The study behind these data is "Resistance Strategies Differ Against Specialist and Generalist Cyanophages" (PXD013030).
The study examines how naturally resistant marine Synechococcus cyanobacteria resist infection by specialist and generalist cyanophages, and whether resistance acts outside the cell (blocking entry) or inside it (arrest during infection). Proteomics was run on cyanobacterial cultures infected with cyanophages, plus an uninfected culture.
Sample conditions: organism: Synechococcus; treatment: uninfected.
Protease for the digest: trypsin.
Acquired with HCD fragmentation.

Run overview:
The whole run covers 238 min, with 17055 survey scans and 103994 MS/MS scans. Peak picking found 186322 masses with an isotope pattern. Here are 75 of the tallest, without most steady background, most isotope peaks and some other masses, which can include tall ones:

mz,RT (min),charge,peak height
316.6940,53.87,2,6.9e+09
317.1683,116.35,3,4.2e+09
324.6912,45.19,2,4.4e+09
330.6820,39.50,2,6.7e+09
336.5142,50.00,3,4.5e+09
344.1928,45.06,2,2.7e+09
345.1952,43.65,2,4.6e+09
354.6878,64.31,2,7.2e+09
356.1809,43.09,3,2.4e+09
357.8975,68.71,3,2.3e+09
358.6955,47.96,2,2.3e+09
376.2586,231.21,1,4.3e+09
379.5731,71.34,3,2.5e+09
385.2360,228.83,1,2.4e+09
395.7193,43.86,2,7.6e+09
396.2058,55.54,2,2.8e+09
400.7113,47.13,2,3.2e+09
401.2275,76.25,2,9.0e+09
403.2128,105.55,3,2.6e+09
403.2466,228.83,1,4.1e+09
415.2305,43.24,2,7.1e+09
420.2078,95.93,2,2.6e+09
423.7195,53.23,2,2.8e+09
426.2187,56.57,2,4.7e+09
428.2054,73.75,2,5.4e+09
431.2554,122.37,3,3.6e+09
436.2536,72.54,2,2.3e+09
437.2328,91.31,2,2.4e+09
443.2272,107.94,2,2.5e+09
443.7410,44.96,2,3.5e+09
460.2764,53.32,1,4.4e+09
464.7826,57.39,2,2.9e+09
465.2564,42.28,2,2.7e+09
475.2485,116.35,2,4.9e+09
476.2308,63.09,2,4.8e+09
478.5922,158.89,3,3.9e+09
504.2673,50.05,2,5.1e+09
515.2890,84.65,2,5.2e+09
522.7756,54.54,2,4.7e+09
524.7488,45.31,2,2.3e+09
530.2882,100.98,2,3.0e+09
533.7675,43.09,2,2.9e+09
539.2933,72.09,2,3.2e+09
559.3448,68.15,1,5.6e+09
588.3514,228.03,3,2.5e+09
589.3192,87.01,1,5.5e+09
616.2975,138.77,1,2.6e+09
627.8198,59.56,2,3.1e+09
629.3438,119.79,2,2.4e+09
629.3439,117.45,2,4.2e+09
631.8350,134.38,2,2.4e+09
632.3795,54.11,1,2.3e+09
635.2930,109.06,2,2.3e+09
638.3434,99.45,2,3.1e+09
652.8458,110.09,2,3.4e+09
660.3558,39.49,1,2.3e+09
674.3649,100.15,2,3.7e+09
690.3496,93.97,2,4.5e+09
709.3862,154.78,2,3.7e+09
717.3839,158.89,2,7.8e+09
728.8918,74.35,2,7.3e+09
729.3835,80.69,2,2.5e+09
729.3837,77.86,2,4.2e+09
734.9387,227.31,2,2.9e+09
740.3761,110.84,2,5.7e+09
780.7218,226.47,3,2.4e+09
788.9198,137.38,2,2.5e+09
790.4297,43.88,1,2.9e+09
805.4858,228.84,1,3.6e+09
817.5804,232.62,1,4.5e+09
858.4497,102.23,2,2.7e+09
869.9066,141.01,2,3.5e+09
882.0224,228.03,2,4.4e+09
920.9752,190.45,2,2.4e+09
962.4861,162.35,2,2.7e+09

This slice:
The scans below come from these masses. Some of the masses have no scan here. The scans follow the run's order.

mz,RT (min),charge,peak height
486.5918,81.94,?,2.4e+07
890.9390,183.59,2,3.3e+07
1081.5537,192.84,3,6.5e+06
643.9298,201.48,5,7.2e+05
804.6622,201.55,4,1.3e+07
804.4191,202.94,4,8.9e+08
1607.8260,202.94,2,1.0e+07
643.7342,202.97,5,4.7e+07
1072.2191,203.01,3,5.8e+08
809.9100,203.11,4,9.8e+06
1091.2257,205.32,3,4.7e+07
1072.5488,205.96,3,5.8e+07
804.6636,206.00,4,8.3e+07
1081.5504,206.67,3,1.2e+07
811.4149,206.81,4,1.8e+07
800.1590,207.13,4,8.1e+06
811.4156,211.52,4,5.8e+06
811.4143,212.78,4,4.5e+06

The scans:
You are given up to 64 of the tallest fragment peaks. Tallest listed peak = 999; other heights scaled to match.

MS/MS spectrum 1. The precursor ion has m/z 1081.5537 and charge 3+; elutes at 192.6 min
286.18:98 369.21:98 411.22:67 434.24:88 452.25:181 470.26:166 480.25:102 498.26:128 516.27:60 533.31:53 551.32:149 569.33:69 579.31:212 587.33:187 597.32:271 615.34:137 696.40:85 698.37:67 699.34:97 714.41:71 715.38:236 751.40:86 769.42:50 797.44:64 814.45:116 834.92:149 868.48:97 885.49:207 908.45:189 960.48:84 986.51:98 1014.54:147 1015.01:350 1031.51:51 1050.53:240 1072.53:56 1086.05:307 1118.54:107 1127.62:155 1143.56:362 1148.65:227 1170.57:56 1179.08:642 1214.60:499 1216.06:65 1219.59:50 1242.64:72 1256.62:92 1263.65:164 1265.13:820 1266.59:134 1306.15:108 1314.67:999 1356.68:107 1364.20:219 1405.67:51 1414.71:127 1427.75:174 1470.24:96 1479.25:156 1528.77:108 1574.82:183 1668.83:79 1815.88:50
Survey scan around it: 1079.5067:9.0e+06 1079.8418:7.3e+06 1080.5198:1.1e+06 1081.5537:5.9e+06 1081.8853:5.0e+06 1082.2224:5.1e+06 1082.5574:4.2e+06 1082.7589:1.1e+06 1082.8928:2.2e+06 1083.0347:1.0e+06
Peak labels: y5 (587.33) | y6 (715.38) | y7 (814.45) | y8 (885.49) | y9 (1014.54) | y10 (1127.62) | y11 (1242.64) | y12 (1356.68) | y15 (1668.83) | y15 2+ (834.92) | y16 (1815.88) | y16 2+ (908.45) | y17 2+ (986.51) | y18 2+ (1015.01) | y19 2+ (1050.53) | y20 2+ (1086.05) | y21 2+ (1143.56) | y22 2+ (1179.08) | y24 2+ (1265.13) | y25 2+ (1314.67) | y26 2+ (1364.20) | y28 2+ (1479.25) | y29 2+ (1528.77) | b3 (286.18) | b5 (516.27) | b6 (615.34) | b7 (714.41) | b15 (1427.75) | b16 (1574.82) | y6-NH3 (698.37) | y24-NH3 2+ (1256.62) | y25-NH3 2+ (1306.15) | y28-H2O 2+ (1470.24) | b4-H2O (369.21) | b5-H2O (498.26) | b6-H2O (597.32) | b7-H2O (696.40) | b8-H2O (797.44) | b9-H2O (868.48) | b23-H2O 2+ (1170.57) | b28-NH3 2+ (1405.67)
Top hit: SVVTT[+27.9949]VVTAADAAGRFPSQNDLEAVQGNIQR
Assignment confidence: 0.50
Other candidates: SVVT[+27.9949]TVVTAADAAGRFPSQNDLEAVQGNIQR [0.40]
Same sequence; the site is what is uncertain.

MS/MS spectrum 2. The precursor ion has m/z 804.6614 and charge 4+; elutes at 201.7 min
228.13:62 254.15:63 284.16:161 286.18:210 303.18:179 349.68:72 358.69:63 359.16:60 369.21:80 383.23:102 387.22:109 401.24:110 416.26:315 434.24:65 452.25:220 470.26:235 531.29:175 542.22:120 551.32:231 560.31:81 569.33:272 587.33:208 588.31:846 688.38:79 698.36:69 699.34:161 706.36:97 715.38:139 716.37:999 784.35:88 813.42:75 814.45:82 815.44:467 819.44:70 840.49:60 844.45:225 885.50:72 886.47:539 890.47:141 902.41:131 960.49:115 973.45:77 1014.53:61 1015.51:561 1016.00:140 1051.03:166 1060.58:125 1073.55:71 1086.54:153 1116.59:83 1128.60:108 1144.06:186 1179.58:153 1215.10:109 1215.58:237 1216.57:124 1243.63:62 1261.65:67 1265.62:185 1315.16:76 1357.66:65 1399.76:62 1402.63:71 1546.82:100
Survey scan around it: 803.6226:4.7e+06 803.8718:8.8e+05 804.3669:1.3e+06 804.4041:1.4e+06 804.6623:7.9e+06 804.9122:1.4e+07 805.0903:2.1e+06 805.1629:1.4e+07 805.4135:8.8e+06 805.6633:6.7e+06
Peak labels: y2 (303.18) | y3 (416.26) | y4 (531.29) | y5 (588.31) | y6 (716.37) | y6 2+ (358.69) | y7 (815.44) | y8 (886.47) | y9 (1015.51) | y10 (1128.60) | y12 (1357.66) | y19 2+ (1051.03) | y20 2+ (1086.54) | y21 2+ (1144.06) | y22 2+ (1179.58) | y23 2+ (1215.10) | y24 2+ (1265.62) | y25 2+ (1315.16) | b3 (286.18) | b4 (387.22) | b15 (1399.76) | b16 (1546.82) | y6-NH3 (699.34) | b4-H2O (369.21) | b5-H2O (470.26) | b6-H2O (569.33) | b9-H2O (840.49) | internal-VQ (228.13) | internal-TAAD (359.16) | internal-VVTT (401.24)
Top hit: SVVTTVVTAADAAGRFPSQNDLEAVQGN[+0.9840]IQR
Assignment confidence: 0.98
Other candidates: none in contention

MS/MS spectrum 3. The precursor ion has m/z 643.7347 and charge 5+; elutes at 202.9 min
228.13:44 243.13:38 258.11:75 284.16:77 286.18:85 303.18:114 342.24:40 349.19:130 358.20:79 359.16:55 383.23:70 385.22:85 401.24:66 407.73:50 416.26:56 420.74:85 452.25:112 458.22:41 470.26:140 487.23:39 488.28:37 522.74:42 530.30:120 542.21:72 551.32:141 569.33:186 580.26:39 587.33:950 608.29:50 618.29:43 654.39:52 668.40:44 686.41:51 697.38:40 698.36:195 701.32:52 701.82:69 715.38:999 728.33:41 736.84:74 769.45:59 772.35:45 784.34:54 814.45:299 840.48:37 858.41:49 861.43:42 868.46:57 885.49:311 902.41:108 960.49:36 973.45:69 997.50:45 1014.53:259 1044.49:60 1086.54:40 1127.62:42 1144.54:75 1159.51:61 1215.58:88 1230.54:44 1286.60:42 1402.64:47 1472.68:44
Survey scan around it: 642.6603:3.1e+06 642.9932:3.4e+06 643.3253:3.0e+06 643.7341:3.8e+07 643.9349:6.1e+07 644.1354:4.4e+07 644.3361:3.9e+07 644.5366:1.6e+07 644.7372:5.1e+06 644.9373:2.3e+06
Against scan 2, this peptide measures about 0.98 Da lighter. Recurring here: that scan's b3, y2 and y3. Shifted by that mass, divided by the ion's charge: that scan's y4 to 530.30, y5 to 587.33, y6 to 715.38, y6 2+ to 358.20, y7 to 814.45.
Peak labels: y2 (303.18) | y3 (416.26) | y4 (530.30) | y5 (587.33) | y6 (715.38) | y6 2+ (358.20) | y7 (814.45) | y7 2+ (407.73) | y8 (885.49) | y9 (1014.53) | y10 (1127.62) | b3 (286.18) | b5 (488.28) | b7 (686.41) | y6-NH3 (698.36) | y8-NH3 (868.46) | y9-NH3 (997.50) | b5-H2O (470.26) | b6-H2O (569.33) | b7-H2O (668.40) | b8-H2O (769.45) | b9-H2O (840.48) | internal-VQ (228.13) | internal-LE (243.13) | internal-AAD (258.11) | internal-TAAD (359.16) | internal-VVTT (401.24)
Top hit: SVVTTVVTAADAAGRFPSQNDLEAVQGNIQR
Assignment confidence: 0.90
Other candidates: none in contention

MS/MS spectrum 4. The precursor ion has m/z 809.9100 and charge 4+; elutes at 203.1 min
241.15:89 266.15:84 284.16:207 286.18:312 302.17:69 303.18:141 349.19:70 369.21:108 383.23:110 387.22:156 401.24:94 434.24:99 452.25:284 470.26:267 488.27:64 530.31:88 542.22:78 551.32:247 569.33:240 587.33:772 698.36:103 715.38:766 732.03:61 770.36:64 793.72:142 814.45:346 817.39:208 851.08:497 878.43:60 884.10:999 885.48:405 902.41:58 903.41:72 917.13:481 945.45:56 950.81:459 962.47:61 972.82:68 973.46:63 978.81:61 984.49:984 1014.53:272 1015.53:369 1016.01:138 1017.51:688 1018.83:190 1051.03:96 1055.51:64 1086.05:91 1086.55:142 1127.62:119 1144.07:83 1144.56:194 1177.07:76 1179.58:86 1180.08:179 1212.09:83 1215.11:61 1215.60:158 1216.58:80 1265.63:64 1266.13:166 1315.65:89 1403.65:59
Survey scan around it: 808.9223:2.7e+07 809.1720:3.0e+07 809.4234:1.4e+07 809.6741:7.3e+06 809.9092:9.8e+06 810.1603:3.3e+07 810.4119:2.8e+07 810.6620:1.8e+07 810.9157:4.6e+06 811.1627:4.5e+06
Against scan 3, the neutral mass is about 21.97 Da heavier. The peaks in common include scan 3's b5, y2, y4, y5, y6, y7, y9 and y10.
Peak labels: y2 (303.18) | y4 (530.31) | y5 (587.33) | y6 (715.38) | y7 (814.45) | y9 (1014.53) | y10 (1127.62) | y20 2+ (1086.05) | y22 3+ (793.72) | y23 3+ (817.39) | y24 3+ (851.08) | y25 3+ (884.10) | y26 3+ (917.13) | y27 3+ (950.81) | y28 3+ (984.49) | y29 3+ (1017.51) | b3 (286.18) | b4 (387.22) | b5 (488.27) | b14 (1265.63) | b21 2+ (1055.51) | b24 2+ (1212.09) | y6-NH3 (698.36) | y23-H2O 2+ (1216.58) | b4-H2O (369.21) | b5-H2O (470.26) | b6-H2O (569.33) | internal-VTT-H2O (284.16) | internal-VTT (302.17) | internal-VVTT (401.24) | internal-PSQND (542.22) | y20 2+ isotope (1086.55)
Top hit: SVVTTVVTAADAAGRFPSQNDLEAVQGNIQR and a sodium ion in place of a proton (+21.982 Da), position not fixed by the fragments
Assignment confidence: 0.90
Other candidates: none in contention

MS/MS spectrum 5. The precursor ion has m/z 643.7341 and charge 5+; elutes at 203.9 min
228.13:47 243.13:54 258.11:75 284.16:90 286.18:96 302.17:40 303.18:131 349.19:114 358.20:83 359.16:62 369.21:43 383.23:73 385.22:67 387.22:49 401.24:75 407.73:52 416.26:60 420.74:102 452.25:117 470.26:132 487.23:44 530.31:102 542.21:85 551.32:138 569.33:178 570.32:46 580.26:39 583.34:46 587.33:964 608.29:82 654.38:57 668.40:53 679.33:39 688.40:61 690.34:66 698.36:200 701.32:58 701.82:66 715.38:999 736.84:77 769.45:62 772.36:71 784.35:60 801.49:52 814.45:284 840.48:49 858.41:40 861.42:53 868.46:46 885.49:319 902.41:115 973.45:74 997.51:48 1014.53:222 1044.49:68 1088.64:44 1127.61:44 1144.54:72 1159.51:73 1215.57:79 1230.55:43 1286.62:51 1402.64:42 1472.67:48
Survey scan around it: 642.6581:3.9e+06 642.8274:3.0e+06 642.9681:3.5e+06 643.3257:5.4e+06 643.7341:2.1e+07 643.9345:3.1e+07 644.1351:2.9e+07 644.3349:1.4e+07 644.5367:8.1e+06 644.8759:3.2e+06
The same precursor as scan 3. Shared peaks include scan 3's y5, y6, y6 2+, y7, y7 2+, y8, y9 and y10.
Peak labels: y2 (303.18) | y3 (416.26) | y4 (530.31) | y5 (587.33) | y6 (715.38) | y6 2+ (358.20) | y7 (814.45) | y7 2+ (407.73) | y8 (885.49) | y9 (1014.53) | y10 (1127.61) | b3 (286.18) | b4 (387.22) | y6-NH3 (698.36) | y8-NH3 (868.46) | y9-NH3 (997.51) | b4-H2O (369.21) | b5-H2O (470.26) | b6-H2O (569.33) | b7-H2O (668.40) | b8-H2O (769.45) | b9-H2O (840.48) | internal-VQ (228.13) | internal-LE (243.13) | internal-AAD (258.11) | internal-VTT-H2O (284.16) | internal-VTT (302.17) | internal-TAAD (359.16) | internal-VVTT (401.24)
Top hit: SVVTTVVTAADAAGRFPSQNDLEAVQGNIQR
Assignment confidence: 0.90
Other candidates: none in contention

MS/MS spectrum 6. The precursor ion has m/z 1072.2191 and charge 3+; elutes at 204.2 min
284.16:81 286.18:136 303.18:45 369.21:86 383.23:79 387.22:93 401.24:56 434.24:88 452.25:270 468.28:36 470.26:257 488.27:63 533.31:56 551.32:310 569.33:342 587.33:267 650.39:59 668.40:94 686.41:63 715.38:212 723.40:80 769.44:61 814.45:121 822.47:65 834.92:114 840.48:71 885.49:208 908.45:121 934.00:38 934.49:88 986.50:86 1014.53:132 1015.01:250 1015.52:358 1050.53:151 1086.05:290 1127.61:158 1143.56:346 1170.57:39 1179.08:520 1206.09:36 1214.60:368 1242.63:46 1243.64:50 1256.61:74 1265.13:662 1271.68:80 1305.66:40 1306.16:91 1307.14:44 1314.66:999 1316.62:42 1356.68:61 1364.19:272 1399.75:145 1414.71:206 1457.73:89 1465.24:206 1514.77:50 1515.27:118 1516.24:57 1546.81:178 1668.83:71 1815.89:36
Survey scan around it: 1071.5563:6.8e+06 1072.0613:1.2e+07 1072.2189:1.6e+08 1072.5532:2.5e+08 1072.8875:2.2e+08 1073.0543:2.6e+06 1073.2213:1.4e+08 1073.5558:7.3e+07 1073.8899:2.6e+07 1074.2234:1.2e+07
The same neutral mass as scan 5, at another charge and at about the same time. Recurring here: that scan's b3, b4, y2, y6, y7, y8, y9 and y10.
Peak labels: y2 (303.18) | y6 (715.38) | y7 (814.45) | y8 (885.49) | y9 (1014.53) | y10 (1127.61) | y11 (1242.63) | y12 (1356.68) | y15 (1668.83) | y15 2+ (834.92) | y16 (1815.89) | y16 2+ (908.45) | y17 2+ (986.50) | y18 2+ (1015.01) | y19 2+ (1050.53) | y20 2+ (1086.05) | y21 2+ (1143.56) | y22 2+ (1179.08) | y23 2+ (1214.60) | y24 2+ (1265.13) | y26 2+ (1364.19) | y27 2+ (1414.71) | y28 2+ (1465.24) | y29 2+ (1514.77) | b3 (286.18) | b4 (387.22) | b5 (488.27) | b7 (686.41) | b15 (1399.75) | b16 (1546.81) | b26 2+ (1314.66) | y22-NH3 2+ (1170.57) | y23-NH3 2+ (1206.09) | y24-NH3 2+ (1256.61) | b4-H2O (369.21) | b5-H2O (470.26) | b6-H2O (569.33) | b7-H2O (668.40) | b8-H2O (769.44) | b9-H2O (840.48) | b26-H2O 2+ (1305.66) | b26-NH3 2+ (1306.16) | internal-VVTT (401.24) | y18 2+ isotope (1015.52) | y11 isotope (1243.64) | y29 2+ isotope (1515.27)
Top hit: SVVTTVVTAADAAGRFPSQNDLEAVQGNIQR
Assignment confidence: 0.99
Other candidates: none in contention

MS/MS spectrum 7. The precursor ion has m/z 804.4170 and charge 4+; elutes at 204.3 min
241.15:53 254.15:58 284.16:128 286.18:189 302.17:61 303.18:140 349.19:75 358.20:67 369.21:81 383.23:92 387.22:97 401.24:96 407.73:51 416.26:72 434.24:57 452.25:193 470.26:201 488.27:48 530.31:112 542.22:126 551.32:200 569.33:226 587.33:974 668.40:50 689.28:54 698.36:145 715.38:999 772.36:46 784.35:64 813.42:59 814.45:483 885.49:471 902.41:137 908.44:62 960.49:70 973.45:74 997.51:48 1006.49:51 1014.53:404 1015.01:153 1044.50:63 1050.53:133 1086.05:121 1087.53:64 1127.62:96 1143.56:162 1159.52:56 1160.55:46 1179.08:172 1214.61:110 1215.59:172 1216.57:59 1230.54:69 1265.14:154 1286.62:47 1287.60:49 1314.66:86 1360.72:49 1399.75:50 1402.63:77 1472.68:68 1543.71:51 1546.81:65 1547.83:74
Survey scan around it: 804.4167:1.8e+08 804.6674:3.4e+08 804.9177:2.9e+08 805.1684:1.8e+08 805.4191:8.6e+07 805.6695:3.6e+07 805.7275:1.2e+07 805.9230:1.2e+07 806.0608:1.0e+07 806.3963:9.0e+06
The same neutral mass as scan 3, in a different charge state. Recurring here: scan 3's y5, y6, y6 2+, y7, y7 2+, y8, y9 and y10.
Peak labels: y2 (303.18) | y3 (416.26) | y4 (530.31) | y5 (587.33) | y6 (715.38) | y6 2+ (358.20) | y7 (814.45) | y7 2+ (407.73) | y8 (885.49) | y9 (1014.53) | y10 (1127.62) | y16 2+ (908.44) | y18 2+ (1015.01) | y19 2+ (1050.53) | y20 2+ (1086.05) | y21 2+ (1143.56) | y22 2+ (1179.08) | y23 2+ (1214.61) | y24 2+ (1265.14) | b3 (286.18) | b4 (387.22) | b5 (488.27) | b15 (1399.75) | b16 (1546.81) | b26 2+ (1314.66) | y6-NH3 (698.36) | y9-NH3 (997.51) | y18-NH3 2+ (1006.49) | b4-H2O (369.21) | b5-H2O (470.26) | b6-H2O (569.33) | b7-H2O (668.40) | internal-VTT-H2O (284.16) | internal-VTT (302.17) | internal-VVTT (401.24) | internal-PSQND (542.22) | b16 isotope (1547.83)
Top hit: SVVTTVVTAADAAGRFPSQNDLEAVQGNIQR
Assignment confidence: 0.99
Other candidates: none in contention

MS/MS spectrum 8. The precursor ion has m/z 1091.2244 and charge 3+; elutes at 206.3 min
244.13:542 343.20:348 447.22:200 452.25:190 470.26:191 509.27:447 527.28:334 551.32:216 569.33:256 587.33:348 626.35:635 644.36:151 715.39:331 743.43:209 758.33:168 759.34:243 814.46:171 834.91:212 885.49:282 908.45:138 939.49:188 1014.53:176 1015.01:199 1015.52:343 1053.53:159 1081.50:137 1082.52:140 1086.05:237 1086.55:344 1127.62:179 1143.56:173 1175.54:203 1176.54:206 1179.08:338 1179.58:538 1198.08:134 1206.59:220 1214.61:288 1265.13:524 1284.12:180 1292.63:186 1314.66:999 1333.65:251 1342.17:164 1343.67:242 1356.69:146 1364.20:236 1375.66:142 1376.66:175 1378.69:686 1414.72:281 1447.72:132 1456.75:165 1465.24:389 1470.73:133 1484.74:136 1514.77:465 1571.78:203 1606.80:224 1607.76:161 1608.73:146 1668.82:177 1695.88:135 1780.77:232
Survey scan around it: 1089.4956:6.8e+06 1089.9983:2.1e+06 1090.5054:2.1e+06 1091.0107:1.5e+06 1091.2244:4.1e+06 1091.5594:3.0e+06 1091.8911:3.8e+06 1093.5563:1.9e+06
Relative to scan 7, this peptide measures about 57.01 Da heavier. Shared peaks include that scan's y10, y16 2+, y18 2+, y20 2+, y21 2+, y22 2+, y23 2+ and y24 2+. Moved by the same mass: scan 7's b3 to 343.20.
Peak labels: y5 (587.33) | y6 (715.39) | y7 (814.46) | y8 (885.49) | y9 (1014.53) | y10 (1127.62) | y12 (1356.69) | y13 (1484.74) | y14 (1571.78) | y15 (1668.82) | y15 2+ (834.91) | y16 2+ (908.45) | y18 2+ (1015.01) | y20 2+ (1086.05) | y21 2+ (1143.56) | y22 2+ (1179.08) | y23 2+ (1214.61) | y24 2+ (1265.13) | y25 2+ (1314.66) | y26 2+ (1364.20) | y27 2+ (1414.72) | y28 2+ (1465.24) | y29 2+ (1514.77) | b2 (244.13) | b3 (343.20) | b6 (644.36) | b7 (743.43) | b20 2+ (1015.52) | b5-H2O (527.28) | b6-H2O (626.35) | y20 2+ isotope (1086.55) | y22 2+ isotope (1179.58)
Top hit: [+57.0215]-SVVTTVVTAADAAGRFPSQNDLEAVQGNIQR
Assignment confidence: 0.60
Other candidates: none in contention

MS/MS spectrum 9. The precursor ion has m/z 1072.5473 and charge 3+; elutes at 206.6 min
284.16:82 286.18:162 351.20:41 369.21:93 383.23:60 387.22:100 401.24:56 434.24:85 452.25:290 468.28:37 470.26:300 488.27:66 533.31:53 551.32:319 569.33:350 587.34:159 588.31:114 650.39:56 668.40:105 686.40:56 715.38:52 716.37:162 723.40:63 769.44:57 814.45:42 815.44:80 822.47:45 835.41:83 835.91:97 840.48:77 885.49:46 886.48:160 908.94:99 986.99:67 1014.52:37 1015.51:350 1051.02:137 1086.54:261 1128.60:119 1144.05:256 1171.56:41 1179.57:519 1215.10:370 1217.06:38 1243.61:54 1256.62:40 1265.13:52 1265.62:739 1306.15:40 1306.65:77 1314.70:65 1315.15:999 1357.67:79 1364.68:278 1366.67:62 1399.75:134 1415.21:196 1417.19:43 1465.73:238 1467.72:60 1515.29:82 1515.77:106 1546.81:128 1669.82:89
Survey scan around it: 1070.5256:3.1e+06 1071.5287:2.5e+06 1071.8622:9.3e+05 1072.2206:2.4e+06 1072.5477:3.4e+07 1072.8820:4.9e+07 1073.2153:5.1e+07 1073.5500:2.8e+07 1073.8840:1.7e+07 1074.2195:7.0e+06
The same neutral mass as scan 2, at another charge, but 5 min later. The peaks in common include that scan's y12, y19 2+, y20 2+, y21 2+, y22 2+, y23 2+, y24 2+ and y25 2+.
Peak labels: y5 (588.31) | y6 (716.37) | y7 (815.44) | y8 (886.48) | y9 (1015.51) | y10 (1128.60) | y12 (1357.67) | y15 (1669.82) | y15 2+ (835.41) | y16 2+ (908.94) | y19 2+ (1051.02) | y20 2+ (1086.54) | y21 2+ (1144.05) | y22 2+ (1179.57) | y23 2+ (1215.10) | y24 2+ (1265.62) | y25 2+ (1315.15) | y26 2+ (1364.68) | y27 2+ (1415.21) | y28 2+ (1465.73) | b3 (286.18) | b4 (387.22) | b5 (488.27) | b6 (587.34) | b7 (686.40) | b15 (1399.75) | b16 (1546.81) | y13-H2O (1467.72) | y24-H2O 2+ (1256.62) | y25-NH3 2+ (1306.65) | b4-H2O (369.21) | b5-H2O (470.26) | b6-H2O (569.33) | b7-H2O (668.40) | b8-H2O (769.44) | b9-H2O (840.48) | b26-NH3 2+ (1306.15) | internal-VVTT (401.24) | y15 2+ isotope (835.91)
Top hit: SVVTTVVTAADAAGRFPSQNDLEAVQGN[+0.9840]IQR
Assignment confidence: 0.60
Other candidates: SVVTTVVTAADAAGRFPSQNDLEAVQGNIQ[+0.9840]R [0.30]
Same sequence; the site is what is uncertain.

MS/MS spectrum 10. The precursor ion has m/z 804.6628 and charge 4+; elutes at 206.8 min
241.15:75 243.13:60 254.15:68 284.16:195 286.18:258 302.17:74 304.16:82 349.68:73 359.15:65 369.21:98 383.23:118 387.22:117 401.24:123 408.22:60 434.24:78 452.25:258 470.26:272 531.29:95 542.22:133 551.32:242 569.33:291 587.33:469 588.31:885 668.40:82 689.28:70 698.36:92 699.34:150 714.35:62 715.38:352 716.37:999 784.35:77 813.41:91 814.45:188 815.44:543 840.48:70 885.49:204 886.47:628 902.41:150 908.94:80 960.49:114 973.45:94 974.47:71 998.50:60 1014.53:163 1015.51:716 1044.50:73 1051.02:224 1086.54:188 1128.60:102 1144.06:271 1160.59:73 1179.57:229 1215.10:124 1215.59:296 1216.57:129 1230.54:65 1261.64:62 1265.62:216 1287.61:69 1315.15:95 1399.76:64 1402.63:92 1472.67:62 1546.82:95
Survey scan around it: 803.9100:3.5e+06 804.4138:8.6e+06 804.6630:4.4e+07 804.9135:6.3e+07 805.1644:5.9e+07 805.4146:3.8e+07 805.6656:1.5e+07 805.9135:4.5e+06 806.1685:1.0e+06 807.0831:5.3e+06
Same precursor as scan 2, but 5 min later. A modification may sit on another residue here, which would move the fragments between the two sites. Shared peaks include that scan's y10, y19 2+, y20 2+, y21 2+, y22 2+, y23 2+, y24 2+ and y25 2+.
Peak labels: y2 (304.16) | y4 (531.29) | y5 (588.31) | y6 (716.37) | y7 (815.44) | y7 2+ (408.22) | y8 (886.47) | y9 (1015.51) | y10 (1128.60) | y16 2+ (908.94) | y19 2+ (1051.02) | y20 2+ (1086.54) | y21 2+ (1144.06) | y22 2+ (1179.57) | y23 2+ (1215.10) | y24 2+ (1265.62) | y25 2+ (1315.15) | b3 (286.18) | b4 (387.22) | b15 (1399.76) | b16 (1546.82) | y6-NH3 (699.34) | y9-NH3 (998.50) | b4-H2O (369.21) | b5-H2O (470.26) | b6-H2O (569.33) | b7-H2O (668.40) | b9-H2O (840.48) | internal-LE (243.13) | internal-VTT-H2O (284.16) | internal-VTT (302.17) | internal-TAAD (359.15) | internal-VVTT (401.24) | internal-PSQND (542.22)
Top hit: SVVTTVVTAADAAGRFPSQNDLEAVQGNIQ[+0.9840]R
Assignment confidence: 0.75
Other candidates: SVVTTVVTAADAAGRFPSQNDLEAVQGN[+0.9840]IQR [0.25]
Same sequence; the site is what is uncertain.

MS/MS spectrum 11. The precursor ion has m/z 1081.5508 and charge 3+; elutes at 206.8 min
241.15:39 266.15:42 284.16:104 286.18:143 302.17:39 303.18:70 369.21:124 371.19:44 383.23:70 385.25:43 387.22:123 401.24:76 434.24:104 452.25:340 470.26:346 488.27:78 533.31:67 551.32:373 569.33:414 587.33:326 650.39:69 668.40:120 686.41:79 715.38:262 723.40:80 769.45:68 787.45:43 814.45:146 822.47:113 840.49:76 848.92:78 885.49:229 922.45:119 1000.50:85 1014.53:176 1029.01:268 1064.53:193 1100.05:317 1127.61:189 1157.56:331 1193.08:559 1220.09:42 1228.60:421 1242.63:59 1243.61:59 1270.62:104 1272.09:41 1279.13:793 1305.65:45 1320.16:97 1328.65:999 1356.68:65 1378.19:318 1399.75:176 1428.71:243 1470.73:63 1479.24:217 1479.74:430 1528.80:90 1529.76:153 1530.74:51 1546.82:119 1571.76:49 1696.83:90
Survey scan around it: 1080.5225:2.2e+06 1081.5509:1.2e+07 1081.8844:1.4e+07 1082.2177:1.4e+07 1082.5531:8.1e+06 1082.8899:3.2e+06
Against scan 7, the neutral mass is about 27.99 Da heavier. Recurring here: scan 7's b15, b16, y2, y6, y7, y8, y9 and y10. Shifted by that mass, divided by the ion's charge: scan 7's b26 2+ to 1328.65, y16 2+ to 922.45, y18 2+ to 1029.01, y19 2+ to 1064.53, y20 2+ to 1100.05.
Peak labels: y2 (303.18) | y6 (715.38) | y7 (814.45) | y8 (885.49) | y9 (1014.53) | y10 (1127.61) | y11 (1242.63) | y12 (1356.68) | y15 (1696.83) | y15 2+ (848.92) | y16 2+ (922.45) | y17 2+ (1000.50) | y18 2+ (1029.01) | y19 2+ (1064.53) | y20 2+ (1100.05) | y21 2+ (1157.56) | y22 2+ (1193.08) | y23 2+ (1228.60) | y24 2+ (1279.13) | y26 2+ (1378.19) | y27 2+ (1428.71) | y28 2+ (1479.24) | b3 (286.18) | b4 (387.22) | b5 (488.27) | b7 (686.41) | b8 (787.45) | b15 (1399.75) | b16 (1546.82) | b26 2+ (1328.65) | b29 2+ (1470.73) | y23-NH3 2+ (1220.09) | y24-NH3 2+ (1270.62) | b4-H2O (369.21) | b5-H2O (470.26) | b6-H2O (569.33) | b7-H2O (668.40) | b8-H2O (769.45) | b9-H2O (840.49) | b26-NH3 2+ (1320.16) | internal-VTT-H2O (284.16) | internal-VTT (302.17) | internal-VVTT (401.24) | y28 2+ isotope (1479.74)
Top hit: SVVTTVVTAADAAGRFPS[+27.9949]QNDLEAVQGNIQR
Assignment confidence: 0.80
Other candidates: none in contention

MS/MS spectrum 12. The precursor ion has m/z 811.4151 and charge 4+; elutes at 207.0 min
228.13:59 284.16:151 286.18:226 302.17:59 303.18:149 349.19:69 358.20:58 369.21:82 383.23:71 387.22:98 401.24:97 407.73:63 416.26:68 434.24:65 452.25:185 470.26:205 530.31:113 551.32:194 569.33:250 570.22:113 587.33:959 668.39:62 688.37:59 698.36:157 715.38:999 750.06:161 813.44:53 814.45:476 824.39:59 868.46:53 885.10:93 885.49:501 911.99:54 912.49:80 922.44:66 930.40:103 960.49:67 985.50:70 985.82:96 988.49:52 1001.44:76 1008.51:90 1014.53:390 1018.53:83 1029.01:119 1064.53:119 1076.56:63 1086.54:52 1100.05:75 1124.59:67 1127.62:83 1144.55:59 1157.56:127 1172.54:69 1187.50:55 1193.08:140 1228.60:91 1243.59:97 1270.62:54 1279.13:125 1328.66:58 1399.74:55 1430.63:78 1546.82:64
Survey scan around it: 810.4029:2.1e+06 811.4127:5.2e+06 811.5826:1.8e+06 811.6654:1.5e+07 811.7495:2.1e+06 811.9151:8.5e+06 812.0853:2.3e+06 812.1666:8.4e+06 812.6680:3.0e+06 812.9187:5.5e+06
Relative to scan 7, this peptide measures about 27.99 Da heavier. Recurring here: that scan's y5, y6, y6 2+, y7, y7 2+, y8, y9 and y10. Shifted by that mass, divided by the ion's charge: scan 7's b26 2+ to 1328.66, y18 2+ to 1029.01, y19 2+ to 1064.53, y20 2+ to 1100.05, y21 2+ to 1157.56.
Peak labels: y2 (303.18) | y3 (416.26) | y4 (530.31) | y5 (587.33) | y6 (715.38) | y6 2+ (358.20) | y7 (814.45) | y7 2+ (407.73) | y8 (885.49) | y9 (1014.53) | y10 (1127.62) | y18 2+ (1029.01) | y19 2+ (1064.53) | y20 2+ (1100.05) | y21 2+ (1157.56) | y22 2+ (1193.08) | y23 2+ (1228.60) | y24 2+ (1279.13) | b3 (286.18) | b4 (387.22) | b16 (1546.82) | b26 2+ (1328.66) | y6-NH3 (698.36) | y8-NH3 (868.46) | b4-H2O (369.21) | b5-H2O (470.26) | b6-H2O (569.33) | b7-H2O (668.39) | b17-H2O 2+ (813.44) | internal-VQ (228.13) | internal-VTT-H2O (284.16) | internal-VTT (302.17) | internal-VVTT (401.24) | internal-PS[+27.9949]QND (570.22)
Top hit: SVVTTVVTAADAAGRFPS[+27.9949]QNDLEAVQGNIQR
Assignment confidence: 0.80
Other candidates: none in contention

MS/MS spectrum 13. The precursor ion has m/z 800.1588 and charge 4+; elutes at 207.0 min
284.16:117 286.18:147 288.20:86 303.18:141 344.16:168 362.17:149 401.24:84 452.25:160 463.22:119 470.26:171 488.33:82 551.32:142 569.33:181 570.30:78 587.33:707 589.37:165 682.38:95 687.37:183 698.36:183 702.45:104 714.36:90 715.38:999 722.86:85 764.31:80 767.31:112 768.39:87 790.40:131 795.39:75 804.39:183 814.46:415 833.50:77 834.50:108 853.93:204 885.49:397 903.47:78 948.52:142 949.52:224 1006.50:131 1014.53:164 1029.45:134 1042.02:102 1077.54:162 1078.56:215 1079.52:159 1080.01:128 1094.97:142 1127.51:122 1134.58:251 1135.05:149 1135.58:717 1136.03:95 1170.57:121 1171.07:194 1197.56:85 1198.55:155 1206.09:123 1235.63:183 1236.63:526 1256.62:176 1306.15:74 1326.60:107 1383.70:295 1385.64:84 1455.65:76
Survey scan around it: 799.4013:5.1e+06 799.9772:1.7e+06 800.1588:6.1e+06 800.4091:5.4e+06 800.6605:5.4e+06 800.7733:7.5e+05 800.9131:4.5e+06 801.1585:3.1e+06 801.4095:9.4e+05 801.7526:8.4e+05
Peak labels: y2 (303.18) | y5 (587.33) | y6 (715.38) | y7 (814.46) | y8 (885.49) | y9 (1014.53) | y18 2+ (1006.50) | y19 2+ (1042.02) | y20 2+ (1077.54) | y21 2+ (1135.05) | y22 2+ (1170.57) | y23 2+ (1206.09) | y23 3+ (804.39) | y24 2+ (1256.62) | b3 (286.18) | b26 2+ (1306.15) | y5-NH3 (570.30) | y6-NH3 (698.36) | y23-NH3 2+ (1197.56) | b5-H2O (470.26) | b6-H2O (569.33) | internal-VVTT (401.24) | y22 2+ isotope (1171.07)
Top hit: SVVTTVVTAADAAGRFPSQN[-17.0265]DLEAVQGNIQR
Assignment confidence: 0.30
Other candidates: SVVTTVVTAADAAGRFPSQ[-17.0265]NDLEAVQGNIQR [0.10]
Same sequence; the site is what is uncertain.

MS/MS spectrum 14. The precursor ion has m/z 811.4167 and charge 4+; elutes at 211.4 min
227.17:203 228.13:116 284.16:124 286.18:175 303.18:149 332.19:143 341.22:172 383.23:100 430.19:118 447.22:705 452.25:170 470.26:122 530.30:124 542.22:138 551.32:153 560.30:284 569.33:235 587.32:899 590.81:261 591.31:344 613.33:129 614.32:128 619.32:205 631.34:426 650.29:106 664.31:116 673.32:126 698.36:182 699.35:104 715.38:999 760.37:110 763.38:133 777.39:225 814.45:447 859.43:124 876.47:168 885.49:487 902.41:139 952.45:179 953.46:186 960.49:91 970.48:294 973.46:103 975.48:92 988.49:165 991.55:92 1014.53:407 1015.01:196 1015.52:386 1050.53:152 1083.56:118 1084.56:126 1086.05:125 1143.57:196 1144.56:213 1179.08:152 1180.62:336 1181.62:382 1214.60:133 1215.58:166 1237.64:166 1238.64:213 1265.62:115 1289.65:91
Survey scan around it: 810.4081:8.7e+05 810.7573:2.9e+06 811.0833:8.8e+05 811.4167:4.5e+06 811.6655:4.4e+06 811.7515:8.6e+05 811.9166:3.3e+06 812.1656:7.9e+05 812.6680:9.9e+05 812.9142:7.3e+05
Peak labels: y2 (303.18) | y4 (530.30) | y5 (587.32) | y6 (715.38) | y7 (814.45) | y8 (885.49) | y9 (1014.53) | y18 2+ (1015.01) | y19 2+ (1050.53) | y20 2+ (1086.05) | y21 2+ (1143.57) | y22 2+ (1179.08) | b3 (286.18) | y6-NH3 (698.36) | b5-H2O (470.26) | b6-H2O (569.33) | internal-PSQND (542.22) | y18 2+ isotope (1015.52)
Top hit: SVVTTVVT[+27.9949]AADAAGRFPSQNDLEAVQGNIQR
Assignment confidence: 0.40
Other candidates: none in contention

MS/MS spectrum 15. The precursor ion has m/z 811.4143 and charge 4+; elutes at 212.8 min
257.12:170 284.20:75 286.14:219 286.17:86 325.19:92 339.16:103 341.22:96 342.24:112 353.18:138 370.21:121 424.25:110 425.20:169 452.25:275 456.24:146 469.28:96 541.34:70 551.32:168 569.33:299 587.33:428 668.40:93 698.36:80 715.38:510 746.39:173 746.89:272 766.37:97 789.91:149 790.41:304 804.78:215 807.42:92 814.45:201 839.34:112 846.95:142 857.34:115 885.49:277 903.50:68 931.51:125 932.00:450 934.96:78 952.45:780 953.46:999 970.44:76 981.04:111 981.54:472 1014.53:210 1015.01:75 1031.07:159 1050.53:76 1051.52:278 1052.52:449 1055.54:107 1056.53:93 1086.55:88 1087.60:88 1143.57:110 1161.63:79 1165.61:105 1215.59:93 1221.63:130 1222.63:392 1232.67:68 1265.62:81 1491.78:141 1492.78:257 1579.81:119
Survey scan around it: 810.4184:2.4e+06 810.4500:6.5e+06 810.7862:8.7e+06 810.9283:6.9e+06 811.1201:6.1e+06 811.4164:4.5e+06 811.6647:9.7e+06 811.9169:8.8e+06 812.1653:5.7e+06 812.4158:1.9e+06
Peak labels: y5 (587.33) | y6 (715.38) | y7 (814.45) | y8 (885.49) | y9 (1014.53) | y18 2+ (1015.01) | y19 2+ (1050.53) | y30 3+ (1052.52) | b3 (286.17) | b12 (1143.57) | y6-NH3 (698.36) | b6-H2O (569.33) | b7-H2O (668.40)
Top hit: SVVTTVVT[+27.9949]AADAAGRFPSQNDLEAVQGNIQR
Assignment confidence: 0.35
Other candidates: none in contention

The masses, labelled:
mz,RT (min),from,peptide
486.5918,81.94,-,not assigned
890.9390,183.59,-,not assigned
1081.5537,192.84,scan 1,SVVTT[+27.9949]VVTAADAAGRFPSQNDLEAVQGNIQR (site uncertain)
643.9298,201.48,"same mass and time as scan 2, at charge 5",SVVTTVVTAADAAGRFPSQNDLEAVQGN[+0.9840]IQR
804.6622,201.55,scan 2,SVVTTVVTAADAAGRFPSQNDLEAVQGN[+0.9840]IQR
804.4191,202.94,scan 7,SVVTTVVTAADAAGRFPSQNDLEAVQGNIQR
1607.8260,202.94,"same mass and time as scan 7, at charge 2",SVVTTVVTAADAAGRFPSQNDLEAVQGNIQR
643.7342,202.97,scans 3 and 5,SVVTTVVTAADAAGRFPSQNDLEAVQGNIQR
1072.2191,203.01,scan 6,SVVTTVVTAADAAGRFPSQNDLEAVQGNIQR
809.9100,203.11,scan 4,SVVTTVVTAADAAGRFPSQNDLEAVQGNIQR with a sodium ion in place of a proton (+21.982 Da); the site is not settled
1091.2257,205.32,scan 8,[+57.0215]-SVVTTVVTAADAAGRFPSQNDLEAVQGNIQR (uncertain)
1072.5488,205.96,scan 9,SVVTTVVTAADAAGRFPSQNDLEAVQGN[+0.9840]IQR (site uncertain)
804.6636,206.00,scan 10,SVVTTVVTAADAAGRFPSQNDLEAVQGNIQ[+0.9840]R (site uncertain)
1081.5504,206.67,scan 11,SVVTTVVTAADAAGRFPS[+27.9949]QNDLEAVQGNIQR (uncertain)
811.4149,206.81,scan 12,SVVTTVVTAADAAGRFPS[+27.9949]QNDLEAVQGNIQR (uncertain)
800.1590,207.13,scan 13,SVVTTVVTAADAAGRFPSQN[-17.0265]DLEAVQGNIQR (only a guess)
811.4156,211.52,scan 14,SVVTTVVT[+27.9949]AADAAGRFPSQNDLEAVQGNIQR (only a guess)
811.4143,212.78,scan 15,SVVTTVVT[+27.9949]AADAAGRFPSQNDLEAVQGNIQR (only a guess)